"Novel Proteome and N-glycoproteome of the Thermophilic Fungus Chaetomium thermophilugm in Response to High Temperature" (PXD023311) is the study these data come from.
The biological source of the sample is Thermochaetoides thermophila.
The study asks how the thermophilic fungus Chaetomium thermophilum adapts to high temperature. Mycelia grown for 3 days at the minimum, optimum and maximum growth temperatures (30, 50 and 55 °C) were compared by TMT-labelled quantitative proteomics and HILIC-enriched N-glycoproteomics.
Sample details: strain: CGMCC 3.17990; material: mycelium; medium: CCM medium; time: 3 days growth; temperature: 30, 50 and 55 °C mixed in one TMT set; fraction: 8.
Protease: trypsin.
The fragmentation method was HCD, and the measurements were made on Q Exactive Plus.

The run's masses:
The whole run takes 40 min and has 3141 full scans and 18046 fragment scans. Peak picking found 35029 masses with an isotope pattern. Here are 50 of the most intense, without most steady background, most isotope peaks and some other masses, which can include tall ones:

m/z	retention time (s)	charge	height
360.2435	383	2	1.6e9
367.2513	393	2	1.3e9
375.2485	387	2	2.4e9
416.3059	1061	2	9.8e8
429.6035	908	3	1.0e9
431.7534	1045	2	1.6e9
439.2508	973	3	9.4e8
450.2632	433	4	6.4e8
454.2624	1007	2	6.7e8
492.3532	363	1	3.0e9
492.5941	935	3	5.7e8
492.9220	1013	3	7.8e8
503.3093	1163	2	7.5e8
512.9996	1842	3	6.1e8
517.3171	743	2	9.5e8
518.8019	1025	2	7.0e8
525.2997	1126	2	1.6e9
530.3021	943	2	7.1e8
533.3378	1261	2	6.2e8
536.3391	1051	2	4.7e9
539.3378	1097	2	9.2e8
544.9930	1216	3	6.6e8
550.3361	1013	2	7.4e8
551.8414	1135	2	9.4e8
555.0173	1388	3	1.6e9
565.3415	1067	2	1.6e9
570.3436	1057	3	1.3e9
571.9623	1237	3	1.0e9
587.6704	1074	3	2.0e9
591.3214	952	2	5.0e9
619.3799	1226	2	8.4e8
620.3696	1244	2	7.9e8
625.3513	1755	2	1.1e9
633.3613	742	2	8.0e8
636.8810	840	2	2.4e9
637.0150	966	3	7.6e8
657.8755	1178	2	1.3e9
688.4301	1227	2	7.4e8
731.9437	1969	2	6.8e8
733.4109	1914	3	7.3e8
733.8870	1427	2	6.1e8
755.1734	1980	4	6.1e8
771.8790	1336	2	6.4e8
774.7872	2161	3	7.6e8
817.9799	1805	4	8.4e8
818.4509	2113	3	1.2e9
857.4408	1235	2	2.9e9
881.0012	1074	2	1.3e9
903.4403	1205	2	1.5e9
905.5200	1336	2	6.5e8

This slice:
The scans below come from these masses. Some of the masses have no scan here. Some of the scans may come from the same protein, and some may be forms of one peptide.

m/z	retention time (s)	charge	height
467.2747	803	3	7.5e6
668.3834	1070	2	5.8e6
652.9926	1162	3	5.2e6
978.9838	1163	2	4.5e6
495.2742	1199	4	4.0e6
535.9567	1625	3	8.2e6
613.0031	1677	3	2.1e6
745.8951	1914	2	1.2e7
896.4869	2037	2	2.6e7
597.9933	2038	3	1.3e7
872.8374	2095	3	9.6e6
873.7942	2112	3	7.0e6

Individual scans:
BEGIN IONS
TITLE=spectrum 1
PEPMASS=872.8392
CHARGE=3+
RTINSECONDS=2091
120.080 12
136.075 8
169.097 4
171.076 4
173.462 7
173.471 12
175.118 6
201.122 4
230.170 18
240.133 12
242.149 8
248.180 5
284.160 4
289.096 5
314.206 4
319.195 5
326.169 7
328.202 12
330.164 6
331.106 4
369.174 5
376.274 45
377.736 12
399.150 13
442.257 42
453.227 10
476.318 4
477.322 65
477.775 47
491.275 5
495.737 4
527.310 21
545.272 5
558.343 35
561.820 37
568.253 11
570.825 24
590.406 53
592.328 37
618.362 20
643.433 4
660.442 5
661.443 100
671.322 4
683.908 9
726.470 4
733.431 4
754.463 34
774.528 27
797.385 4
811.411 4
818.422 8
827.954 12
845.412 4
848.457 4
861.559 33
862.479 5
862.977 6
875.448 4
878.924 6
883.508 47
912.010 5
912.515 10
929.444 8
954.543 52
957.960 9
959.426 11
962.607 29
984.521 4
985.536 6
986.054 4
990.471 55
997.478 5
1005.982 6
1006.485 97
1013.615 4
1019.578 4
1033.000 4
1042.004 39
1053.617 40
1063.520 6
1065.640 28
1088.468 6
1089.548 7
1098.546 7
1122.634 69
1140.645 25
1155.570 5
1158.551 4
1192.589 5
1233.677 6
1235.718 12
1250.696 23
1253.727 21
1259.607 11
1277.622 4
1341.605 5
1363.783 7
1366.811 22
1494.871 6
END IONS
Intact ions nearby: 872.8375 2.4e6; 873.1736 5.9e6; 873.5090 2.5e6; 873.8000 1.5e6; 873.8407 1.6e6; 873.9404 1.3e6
Call: (tmt)-LGGTPVEAVSLLQC(cam)TSIALTK(tmt)
Assignment confidence: 99%
Other contenders: none
Source protein: Exosome complex component RRP45 (CTHT_0027490, G0S755, Chaetomium thermophilum)
Annotation: int. SL at 201.122; intact tag at 230.170; int. LQ at 242.149; int. QC(cam) at 289.096; int. SLL at 314.206; int. PVE at 326.169; y1 at 376.274; y2 at 477.322; b4 at 558.343; y8^2 at 561.820; y3 at 590.406; y4-H2O at 643.433; y4 at 661.443; a6 at 726.470; b6 at 754.463; y5 at 774.528; y6 at 861.559; b7 at 883.508; b8 at 954.543; y7 at 962.607; b9 at 1053.617; y8 at 1122.634; b10 at 1140.645; y9-NH3 at 1233.677; b11-H2O at 1235.718; y9 at 1250.696; b11 at 1253.727; y10 at 1363.783; b12 at 1366.811; b13 at 1494.871

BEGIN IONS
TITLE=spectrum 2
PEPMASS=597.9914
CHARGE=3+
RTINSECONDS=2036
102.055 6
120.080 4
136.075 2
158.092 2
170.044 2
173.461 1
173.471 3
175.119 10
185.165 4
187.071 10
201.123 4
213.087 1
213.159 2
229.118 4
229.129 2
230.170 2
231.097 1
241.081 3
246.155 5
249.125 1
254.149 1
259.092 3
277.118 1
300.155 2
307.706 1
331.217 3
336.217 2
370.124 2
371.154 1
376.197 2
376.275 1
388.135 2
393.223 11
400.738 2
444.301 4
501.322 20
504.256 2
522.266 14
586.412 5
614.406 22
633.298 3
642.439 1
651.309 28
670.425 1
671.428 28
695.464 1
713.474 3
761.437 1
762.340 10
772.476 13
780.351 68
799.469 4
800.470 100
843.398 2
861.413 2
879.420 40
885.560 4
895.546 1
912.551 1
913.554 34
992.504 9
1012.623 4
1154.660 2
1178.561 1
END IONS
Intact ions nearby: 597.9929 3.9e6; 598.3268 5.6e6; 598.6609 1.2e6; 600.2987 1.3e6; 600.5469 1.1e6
Call: (tmt)-TLGLGELVEEEFAR
Assignment confidence: 99%
Other contenders: none
Source protein: Uncharacterized protein (CTHT_0008470, G0S023, Chaetomium thermophilum)
Annotation: E immonium at 102.055; F immonium at 120.080; y1-NH3 at 158.092; y1 at 175.119; int. LV-CO at 185.165; int. GE at 187.071; int. VE-CO at 201.123; int. LV at 213.159; int. VE at 229.118; y2-NH3 at 229.129; intact tag at 230.170; int. EE-CO at 231.097; int. EE-H2O at 241.081; y2 at 246.155; int. EF-CO at 249.125; int. EE at 259.092; int. EF at 277.118; int. LGE at 300.155; b1 at 331.217; int. EEE-H2O at 370.124; y3-NH3 at 376.197; int. EEE at 388.135; y3 at 393.223; b2 at 444.301; b3 at 501.322; y4-H2O at 504.256; y4 at 522.266; a4 at 586.412; b4 at 614.406; y5-H2O at 633.298; y5 at 651.309; b5 at 671.428; y6-H2O at 762.340; a6 at 772.476; y6 at 780.351; b6 at 800.470; y7-H2O at 861.413; y7 at 879.420; a7 at 885.560; b7-H2O at 895.546; b7 at 913.554; y8 at 992.504; b8 at 1012.623; y10 at 1178.561

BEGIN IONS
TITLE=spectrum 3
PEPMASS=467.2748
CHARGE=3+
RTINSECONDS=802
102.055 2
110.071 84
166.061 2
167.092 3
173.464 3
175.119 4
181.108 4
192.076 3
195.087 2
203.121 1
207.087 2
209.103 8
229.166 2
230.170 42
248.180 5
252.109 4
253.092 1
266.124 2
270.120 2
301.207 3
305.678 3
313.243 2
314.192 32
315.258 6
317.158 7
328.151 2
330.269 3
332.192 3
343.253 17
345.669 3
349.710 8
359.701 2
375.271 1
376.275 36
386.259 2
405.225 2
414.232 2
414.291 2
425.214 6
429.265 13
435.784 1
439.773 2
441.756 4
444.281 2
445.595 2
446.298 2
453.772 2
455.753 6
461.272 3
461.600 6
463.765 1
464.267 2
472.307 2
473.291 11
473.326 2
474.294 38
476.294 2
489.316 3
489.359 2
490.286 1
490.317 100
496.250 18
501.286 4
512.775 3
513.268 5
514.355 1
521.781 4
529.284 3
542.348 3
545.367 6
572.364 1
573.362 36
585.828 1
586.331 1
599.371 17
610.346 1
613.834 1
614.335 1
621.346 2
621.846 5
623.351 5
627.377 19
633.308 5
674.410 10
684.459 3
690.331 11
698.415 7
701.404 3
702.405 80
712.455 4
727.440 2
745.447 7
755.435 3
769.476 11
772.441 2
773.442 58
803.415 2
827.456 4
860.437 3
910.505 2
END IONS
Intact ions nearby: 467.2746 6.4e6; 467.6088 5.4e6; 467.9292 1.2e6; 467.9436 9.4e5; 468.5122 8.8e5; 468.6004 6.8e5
Call: (tmt)-IMVEAHNK(tmt)
Assignment confidence: 99%
Other contenders: none
Source protein: COP9 signalosome complex subunit 3 N-terminal helical repeats domain-containing protein (CTHT_0051750, G0SDH0, Chaetomium thermophilum)
Annotation: E immonium at 102.055; H immonium at 110.071; int. AH-CO at 181.108; int. AH at 209.103; intact tag at 230.170; int. HN at 252.109; y3-NH3^2 at 305.678; y3^2 at 314.192; a1 at 315.258; b1 at 343.253; y4^2 at 349.710; y1 at 376.275; y5-H2O^2 at 405.225; y5^2 at 414.232; a2 at 446.298; b6^2 at 455.753; p-H2O^3 at 461.272; p-NH3^3 at 461.600; y6^2 at 463.765; y2-H2O at 472.307; y2-NH3 at 473.291; b2 at 474.294; y2 at 490.317; b7^2 at 512.775; y7^2 at 529.284; a3 at 545.367; b3 at 573.362; y3-NH3 at 610.346; y3 at 627.377; a4 at 674.410; y4 at 698.415; b4 at 702.405; a5 at 745.447; b5-H2O at 755.435; b5 at 773.442; y5 at 827.456; b6 at 910.505

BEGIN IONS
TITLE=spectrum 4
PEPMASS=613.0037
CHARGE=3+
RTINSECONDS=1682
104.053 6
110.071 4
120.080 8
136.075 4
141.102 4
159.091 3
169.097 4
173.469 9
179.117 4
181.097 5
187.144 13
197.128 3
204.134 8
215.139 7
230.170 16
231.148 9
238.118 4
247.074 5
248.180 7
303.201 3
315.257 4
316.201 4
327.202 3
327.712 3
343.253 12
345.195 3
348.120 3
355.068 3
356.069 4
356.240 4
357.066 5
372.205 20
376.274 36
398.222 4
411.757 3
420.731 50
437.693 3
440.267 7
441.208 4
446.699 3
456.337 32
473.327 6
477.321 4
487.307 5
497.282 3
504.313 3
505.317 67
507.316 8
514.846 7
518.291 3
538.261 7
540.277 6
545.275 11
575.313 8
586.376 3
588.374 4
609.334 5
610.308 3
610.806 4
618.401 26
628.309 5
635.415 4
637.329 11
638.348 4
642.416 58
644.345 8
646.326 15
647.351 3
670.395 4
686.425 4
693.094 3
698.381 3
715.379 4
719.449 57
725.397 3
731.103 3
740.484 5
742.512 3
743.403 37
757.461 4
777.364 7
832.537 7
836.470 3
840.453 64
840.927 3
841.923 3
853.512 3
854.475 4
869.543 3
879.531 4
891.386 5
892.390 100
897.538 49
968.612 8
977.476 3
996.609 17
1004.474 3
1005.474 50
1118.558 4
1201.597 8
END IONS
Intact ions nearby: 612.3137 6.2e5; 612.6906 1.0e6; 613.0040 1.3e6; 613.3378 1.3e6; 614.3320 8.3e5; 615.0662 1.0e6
Call: (tmt)-N(deam)AETMDLITIEK(tmt)
Assignment confidence: 99%
Other contenders: none
Source protein: dihydrolipoyllysine-residue succinyltransferase (CTHT_0048180, G0SAX9, Chaetomium thermophilum)
Annotation: M immonium at 104.053; intact tag at 230.170; b1 at 345.195; int. TMD at 348.120; y1 at 376.274; b2-H2O at 398.222; y2-H2O at 487.307; y2 at 505.317; b3 at 545.275; y3 at 618.401; b4-H2O at 628.309; b4 at 646.326; y4 at 719.449; b5 at 777.364; y5 at 832.537; b6 at 892.390; a7 at 977.476; b7 at 1005.474; b8 at 1118.558; b9-H2O at 1201.597

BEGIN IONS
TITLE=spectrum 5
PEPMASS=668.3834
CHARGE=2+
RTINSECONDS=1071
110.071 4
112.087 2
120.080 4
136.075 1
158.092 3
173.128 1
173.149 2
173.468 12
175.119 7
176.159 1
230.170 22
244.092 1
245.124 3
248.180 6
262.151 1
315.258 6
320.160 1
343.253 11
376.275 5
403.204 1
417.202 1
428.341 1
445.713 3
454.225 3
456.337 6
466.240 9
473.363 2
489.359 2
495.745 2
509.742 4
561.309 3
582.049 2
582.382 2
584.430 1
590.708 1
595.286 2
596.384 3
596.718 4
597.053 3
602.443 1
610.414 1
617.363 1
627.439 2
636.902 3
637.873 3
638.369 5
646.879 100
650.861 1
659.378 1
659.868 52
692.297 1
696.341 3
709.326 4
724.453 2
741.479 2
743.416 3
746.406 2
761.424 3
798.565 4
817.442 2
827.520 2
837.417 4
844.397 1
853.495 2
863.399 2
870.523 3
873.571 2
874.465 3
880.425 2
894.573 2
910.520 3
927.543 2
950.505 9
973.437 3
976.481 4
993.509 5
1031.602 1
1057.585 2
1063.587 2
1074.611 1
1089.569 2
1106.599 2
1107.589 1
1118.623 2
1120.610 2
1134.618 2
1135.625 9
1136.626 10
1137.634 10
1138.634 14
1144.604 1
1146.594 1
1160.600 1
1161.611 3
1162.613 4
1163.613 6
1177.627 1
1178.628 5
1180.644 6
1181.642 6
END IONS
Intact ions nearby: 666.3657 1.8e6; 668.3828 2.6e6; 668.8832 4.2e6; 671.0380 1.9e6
Call: (tmt)-LRELEQYR
Assignment confidence: 65%
Other contenders: none
Source protein: Uncharacterized protein (CTHT_0031770, G0S4V1, Chaetomium thermophilum), if the peptide is right
Annotation: R-NH3 immonium at 112.087; Y immonium at 136.075; y1-NH3 at 158.092; y1 at 175.119; intact tag at 230.170; a1 at 315.258; b1 at 343.253; y3 at 466.240; y4 at 595.286; p-H2O^2 at 659.378; p-NH3^2 at 659.868; b4-NH3 at 724.453; b4 at 741.479; b5-NH3 at 853.495; b5 at 870.523; y7-NH3 at 976.481; y7 at 993.509

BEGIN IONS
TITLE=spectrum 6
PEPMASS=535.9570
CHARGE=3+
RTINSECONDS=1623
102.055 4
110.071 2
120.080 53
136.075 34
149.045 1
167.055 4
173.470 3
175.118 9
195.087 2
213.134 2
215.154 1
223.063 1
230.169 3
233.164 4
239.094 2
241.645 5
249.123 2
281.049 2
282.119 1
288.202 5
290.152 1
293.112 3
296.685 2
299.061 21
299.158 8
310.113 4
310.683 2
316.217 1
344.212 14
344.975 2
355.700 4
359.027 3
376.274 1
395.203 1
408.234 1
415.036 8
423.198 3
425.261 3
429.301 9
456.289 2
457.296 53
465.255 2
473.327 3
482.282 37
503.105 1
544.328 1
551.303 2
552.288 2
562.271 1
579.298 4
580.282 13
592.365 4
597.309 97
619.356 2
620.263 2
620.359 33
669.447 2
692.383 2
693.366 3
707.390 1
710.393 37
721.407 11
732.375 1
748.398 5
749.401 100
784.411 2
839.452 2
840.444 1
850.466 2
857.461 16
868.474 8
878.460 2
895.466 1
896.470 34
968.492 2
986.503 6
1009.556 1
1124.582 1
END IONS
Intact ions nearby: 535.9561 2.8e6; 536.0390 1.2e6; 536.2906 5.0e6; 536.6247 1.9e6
Call: (tmt)-NIYEFLN(deam)GHLR
Assignment confidence: 99%
Other contenders: none
Source protein: Uncharacterized protein (CTHT_0008470, G0S023, Chaetomium thermophilum)
Annotation: E immonium at 102.055; H immonium at 110.071; F immonium at 120.080; Y immonium at 136.075; y1 at 175.118; int. GH at 195.087; y3^2 at 213.134; intact tag at 230.169; y4^2 at 241.645; y2 at 288.202; int. YE at 293.112; y5^2 at 299.158; int. N(deam)GH at 310.113; a1 at 316.217; b1 at 344.212; y6^2 at 355.700; y3-NH3 at 408.234; int. LN(deam)GH at 423.198; y3 at 425.261; a2 at 429.301; b2 at 457.296; y4-NH3 at 465.255; y4 at 482.282; y5-NH3 at 580.282; a3 at 592.365; y5 at 597.309; b3 at 620.359; y6-NH3 at 693.366; y6 at 710.393; a4 at 721.407; b4-NH3 at 732.375; b4 at 749.401; y7 at 857.461; a5 at 868.474; b5-H2O at 878.460; b5 at 896.470; y8-H2O at 968.492; y8 at 986.503; b6 at 1009.556; b7 at 1124.582

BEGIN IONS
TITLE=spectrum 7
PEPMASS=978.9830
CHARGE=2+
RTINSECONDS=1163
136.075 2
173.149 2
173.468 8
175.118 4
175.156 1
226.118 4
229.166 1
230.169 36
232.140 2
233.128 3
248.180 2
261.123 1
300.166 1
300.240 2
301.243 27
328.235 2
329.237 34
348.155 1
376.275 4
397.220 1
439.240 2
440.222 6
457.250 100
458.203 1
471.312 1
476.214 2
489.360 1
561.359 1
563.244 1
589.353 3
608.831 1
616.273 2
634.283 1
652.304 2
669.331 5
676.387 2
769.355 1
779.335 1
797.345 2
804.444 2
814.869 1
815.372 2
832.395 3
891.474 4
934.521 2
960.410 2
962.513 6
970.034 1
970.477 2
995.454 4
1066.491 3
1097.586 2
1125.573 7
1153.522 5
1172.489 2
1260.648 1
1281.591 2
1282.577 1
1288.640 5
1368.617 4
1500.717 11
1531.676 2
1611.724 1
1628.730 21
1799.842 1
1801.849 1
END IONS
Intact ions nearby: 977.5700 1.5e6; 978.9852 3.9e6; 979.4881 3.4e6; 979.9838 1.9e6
Call: (tmt)-VPYSQSAYYPDPQGR
Assignment confidence: 99%
Other contenders: none
Source protein: SH3b domain-containing protein (CTHT_0064900, G0SG36, Chaetomium thermophilum)
Annotation: Y immonium at 136.075; y1 at 175.118; int. PQ at 226.118; intact tag at 230.169; y2 at 232.140; int. PY-CO at 233.128; int. PY at 261.123; a1 at 301.243; b1 at 329.237; int. PYS at 348.155; y4-H2O at 439.240; y4-NH3 at 440.222; y4 at 457.250; int. PYSQ at 476.214; a3 at 561.359; int. PYSQS at 563.244; b3 at 589.353; int. PYSQSA at 634.283; y6-NH3 at 652.304; y6 at 669.331; b4 at 676.387; b5 at 804.444; y14^2 at 814.869; y7-NH3 at 815.372; y7 at 832.395; b6 at 891.474; a7 at 934.521; b7 at 962.513; p-NH3^2 at 970.477; y8 at 995.454; y9 at 1066.491; a8 at 1097.586; b8 at 1125.573; y10 at 1153.522; a9 at 1260.648; y11 at 1281.591; b9 at 1288.640; y12 at 1368.617; b11 at 1500.717; y13 at 1531.676; y14 at 1628.730

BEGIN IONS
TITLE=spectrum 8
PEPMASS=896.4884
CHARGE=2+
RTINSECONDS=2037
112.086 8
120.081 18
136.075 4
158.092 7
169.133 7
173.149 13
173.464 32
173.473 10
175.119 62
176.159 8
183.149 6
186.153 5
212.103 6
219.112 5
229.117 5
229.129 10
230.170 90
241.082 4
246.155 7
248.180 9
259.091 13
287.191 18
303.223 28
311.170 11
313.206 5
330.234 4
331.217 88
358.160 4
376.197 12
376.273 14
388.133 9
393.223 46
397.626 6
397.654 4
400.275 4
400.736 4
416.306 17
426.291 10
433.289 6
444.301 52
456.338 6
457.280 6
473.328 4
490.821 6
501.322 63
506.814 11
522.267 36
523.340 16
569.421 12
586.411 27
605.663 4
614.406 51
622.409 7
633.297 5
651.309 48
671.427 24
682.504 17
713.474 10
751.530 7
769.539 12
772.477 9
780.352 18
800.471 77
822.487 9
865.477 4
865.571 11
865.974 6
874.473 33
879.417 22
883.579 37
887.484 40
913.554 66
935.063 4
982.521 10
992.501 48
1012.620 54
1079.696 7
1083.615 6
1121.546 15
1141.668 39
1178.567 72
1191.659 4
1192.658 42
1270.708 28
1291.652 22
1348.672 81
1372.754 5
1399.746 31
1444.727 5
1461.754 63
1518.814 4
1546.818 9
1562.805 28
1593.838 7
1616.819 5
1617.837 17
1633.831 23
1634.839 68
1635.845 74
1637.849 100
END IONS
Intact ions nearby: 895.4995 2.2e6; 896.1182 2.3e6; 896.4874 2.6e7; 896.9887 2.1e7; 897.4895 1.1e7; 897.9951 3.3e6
Same neutral mass as scan 2, in a different charge state and at about the same time. The peaks in common include that scan's y2, y3, y4, y5, y6, y7, y8 and y10.
Call: (tmt)-TLGLGELVEEEFAR
Assignment confidence: 99%
Other contenders: none
Source protein: Uncharacterized protein (CTHT_0008470, G0S023, Chaetomium thermophilum)
Annotation: R-NH3 immonium at 112.086; F immonium at 120.081; y1-NH3 at 158.092; y1 at 175.119; int. FA at 219.112; int. VE at 229.117; y2-NH3 at 229.129; intact tag at 230.170; int. EE-H2O at 241.082; y2 at 246.155; int. EE at 259.091; a1 at 303.223; b1 at 331.217; int. VEE at 358.160; y3-NH3 at 376.197; int. EEE at 388.133; y3 at 393.223; a2 at 416.306; b2-H2O at 426.291; b2 at 444.301; a3 at 473.328; b3 at 501.322; y4 at 522.267; a4 at 586.411; b4 at 614.406; y5-H2O at 633.297; y5 at 651.309; b5 at 671.427; a6 at 772.477; y6 at 780.352; b6 at 800.471; y7 at 879.417; p-H2O^2 at 887.484; b7 at 913.554; y8 at 992.501; b8 at 1012.620; y9 at 1121.546; b9 at 1141.668; y10 at 1178.567; b10 at 1270.708; y11 at 1291.652; y12 at 1348.672; b11 at 1399.746; y13-NH3 at 1444.727; y13 at 1461.754; a12 at 1518.814; b12 at 1546.818

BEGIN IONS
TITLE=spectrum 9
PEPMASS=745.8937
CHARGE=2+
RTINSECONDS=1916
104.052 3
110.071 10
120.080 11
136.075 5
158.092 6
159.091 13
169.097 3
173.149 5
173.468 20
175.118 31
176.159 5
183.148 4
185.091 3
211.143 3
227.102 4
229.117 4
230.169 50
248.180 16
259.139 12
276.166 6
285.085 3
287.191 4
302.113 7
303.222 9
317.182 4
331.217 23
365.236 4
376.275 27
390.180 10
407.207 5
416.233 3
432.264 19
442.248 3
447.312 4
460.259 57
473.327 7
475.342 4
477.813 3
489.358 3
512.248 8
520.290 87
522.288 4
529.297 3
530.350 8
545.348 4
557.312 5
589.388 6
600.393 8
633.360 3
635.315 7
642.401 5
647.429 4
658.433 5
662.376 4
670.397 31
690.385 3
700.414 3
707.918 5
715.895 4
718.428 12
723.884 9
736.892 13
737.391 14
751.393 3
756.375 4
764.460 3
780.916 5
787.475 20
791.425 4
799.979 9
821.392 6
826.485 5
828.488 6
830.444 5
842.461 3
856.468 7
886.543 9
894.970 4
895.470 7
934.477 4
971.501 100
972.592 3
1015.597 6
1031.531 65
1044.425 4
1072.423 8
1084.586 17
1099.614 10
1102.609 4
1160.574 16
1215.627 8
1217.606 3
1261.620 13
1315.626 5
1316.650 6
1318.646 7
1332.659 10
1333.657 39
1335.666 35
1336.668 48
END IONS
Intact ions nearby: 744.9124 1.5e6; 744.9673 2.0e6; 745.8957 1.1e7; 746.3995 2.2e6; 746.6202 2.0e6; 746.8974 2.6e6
Call: (tmt)-TEPLWDIMTR
Assignment confidence: 99%
Other contenders: none
Source protein: Uncharacterized protein (CTHT_0008470, G0S023, Chaetomium thermophilum)
Annotation: M immonium at 104.052; y1-NH3 at 158.092; W immonium at 159.091; y1 at 175.118; int. PL-CO at 183.148; int. PL at 211.143; int. EP at 227.102; int. DI at 229.117; intact tag at 230.169; y2-NH3 at 259.139; y2 at 276.166; int. WD at 302.113; a1 at 303.222; b1 at 331.217; y3-NH3 at 390.180; y3 at 407.207; a2 at 432.264; b2-H2O at 442.248; b2 at 460.259; int. PLWD at 512.248; y4 at 520.290; b3 at 557.312; y5 at 635.315; a4 at 642.401; b4 at 670.397; p-H2O^2 at 736.892; p-H2O^2 13C at 737.391; int. PLWDIM at 756.375; y6 at 821.392; b5 at 856.468; y7 at 934.477; b6 at 971.501; y8 at 1031.531; b7 at 1084.586; y9 at 1160.574; b8 at 1215.627

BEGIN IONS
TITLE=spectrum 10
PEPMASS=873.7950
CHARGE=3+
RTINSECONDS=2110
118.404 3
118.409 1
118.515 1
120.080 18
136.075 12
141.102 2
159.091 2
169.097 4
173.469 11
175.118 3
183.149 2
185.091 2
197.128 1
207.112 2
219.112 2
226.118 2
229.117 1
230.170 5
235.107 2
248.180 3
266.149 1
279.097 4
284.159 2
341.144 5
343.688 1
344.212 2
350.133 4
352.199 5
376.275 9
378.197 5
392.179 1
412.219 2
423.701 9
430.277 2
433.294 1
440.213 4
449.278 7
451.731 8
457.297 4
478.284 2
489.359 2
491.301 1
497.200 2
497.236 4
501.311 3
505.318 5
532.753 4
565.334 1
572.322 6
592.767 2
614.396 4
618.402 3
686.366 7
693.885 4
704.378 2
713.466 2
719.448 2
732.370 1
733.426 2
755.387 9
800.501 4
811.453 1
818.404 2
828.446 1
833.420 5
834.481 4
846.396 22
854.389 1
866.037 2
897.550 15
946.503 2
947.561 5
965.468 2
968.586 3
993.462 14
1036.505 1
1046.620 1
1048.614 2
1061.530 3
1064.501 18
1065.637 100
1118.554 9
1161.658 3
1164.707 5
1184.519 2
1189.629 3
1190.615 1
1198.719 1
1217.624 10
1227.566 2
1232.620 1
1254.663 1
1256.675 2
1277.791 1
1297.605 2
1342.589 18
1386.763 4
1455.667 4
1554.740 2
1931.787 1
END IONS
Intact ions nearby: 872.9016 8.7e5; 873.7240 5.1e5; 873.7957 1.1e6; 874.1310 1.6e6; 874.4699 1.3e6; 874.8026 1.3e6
Call: (tmt)-NLN(deam)NC(cam)FAYDLVPAPSVLAAALR
Assignment confidence: 95%
Other contenders: none
Source protein: Cytochrome c oxidase subunit 6, mitochondrial (CTHT_0028390, G0S7J7, Chaetomium thermophilum)
Annotation: F immonium at 120.080; Y immonium at 136.075; int. PA-CO at 141.102; int. PA at 169.097; y1 at 175.118; int. PS at 185.091; int. VP at 197.128; int. AY-CO at 207.112; int. FA at 219.112; int. LN(deam) at 229.117; intact tag at 230.170; int. AY at 235.107; int. PAP at 266.149; int. YD at 279.097; int. PSV at 284.159; b1 at 344.212; int. AYD at 350.133; int. YDL at 392.179; y4 at 430.277; y9^2 at 449.278; b2 at 457.297; int. FAYD at 497.200; y5 at 501.311; int. PAPSVL at 565.334; b3 at 572.322; y6 at 614.396; b4 at 686.366; y7 at 713.466; y8 at 800.501; a5 at 818.404; b5 at 846.396; y9 at 897.550; a6 at 965.468; y10 at 968.586; b6 at 993.462; a7 at 1036.505; y11-NH3 at 1048.614; b7 at 1064.501; y11 at 1065.637; y12 at 1164.707; b8 at 1227.566; y13 at 1277.791; b9 at 1342.589; b10 at 1455.667; b11 at 1554.740

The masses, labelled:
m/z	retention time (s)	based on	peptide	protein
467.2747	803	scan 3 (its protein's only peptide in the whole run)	(tmt)-IMVEAHNK(tmt)	COP9 signalosome complex subunit 3 N-terminal helical repeats domain-containing protein (G0SDH0) (rests on one peptide)
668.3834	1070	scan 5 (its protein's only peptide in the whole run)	(tmt)-LRELEQYR (uncertain)	Uncharacterized protein (G0S4V1), if the peptide is right (rests on one peptide)
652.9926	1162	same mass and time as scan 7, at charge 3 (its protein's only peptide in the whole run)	(tmt)-VPYSQSAYYPDPQGR	SH3b domain-containing protein (G0SG36) (rests on one peptide)
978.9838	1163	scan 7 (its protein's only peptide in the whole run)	(tmt)-VPYSQSAYYPDPQGR	SH3b domain-containing protein (G0SG36) (rests on one peptide)
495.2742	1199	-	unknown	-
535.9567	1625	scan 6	(tmt)-NIYEFLN(deam)GHLR	Uncharacterized protein (G0S023)
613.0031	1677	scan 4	(tmt)-N(deam)AETMDLITIEK(tmt)	dihydrolipoyllysine-residue succinyltransferase (G0SAX9)
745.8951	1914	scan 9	(tmt)-TEPLWDIMTR	Uncharacterized protein (G0S023)
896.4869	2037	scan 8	(tmt)-TLGLGELVEEEFAR	Uncharacterized protein (G0S023)
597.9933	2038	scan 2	(tmt)-TLGLGELVEEEFAR	Uncharacterized protein (G0S023)
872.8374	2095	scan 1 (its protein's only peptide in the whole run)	(tmt)-LGGTPVEAVSLLQC(cam)TSIALTK(tmt)	Exosome complex component RRP45 (G0S755) (rests on one peptide)
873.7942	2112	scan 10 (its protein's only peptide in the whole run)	(tmt)-NLN(deam)NC(cam)FAYDLVPAPSVLAAALR	Cytochrome c oxidase subunit 6, mitochondrial (G0S7J7) (rests on one peptide)

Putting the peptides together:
- Scans 2, 6, 8 and 9: 3 peptides of Uncharacterized protein (CTHT_0008470, G0S023, Chaetomium thermophilum). These scans cover residues 237-250, 399-409 and 547-556 of its 609 residues.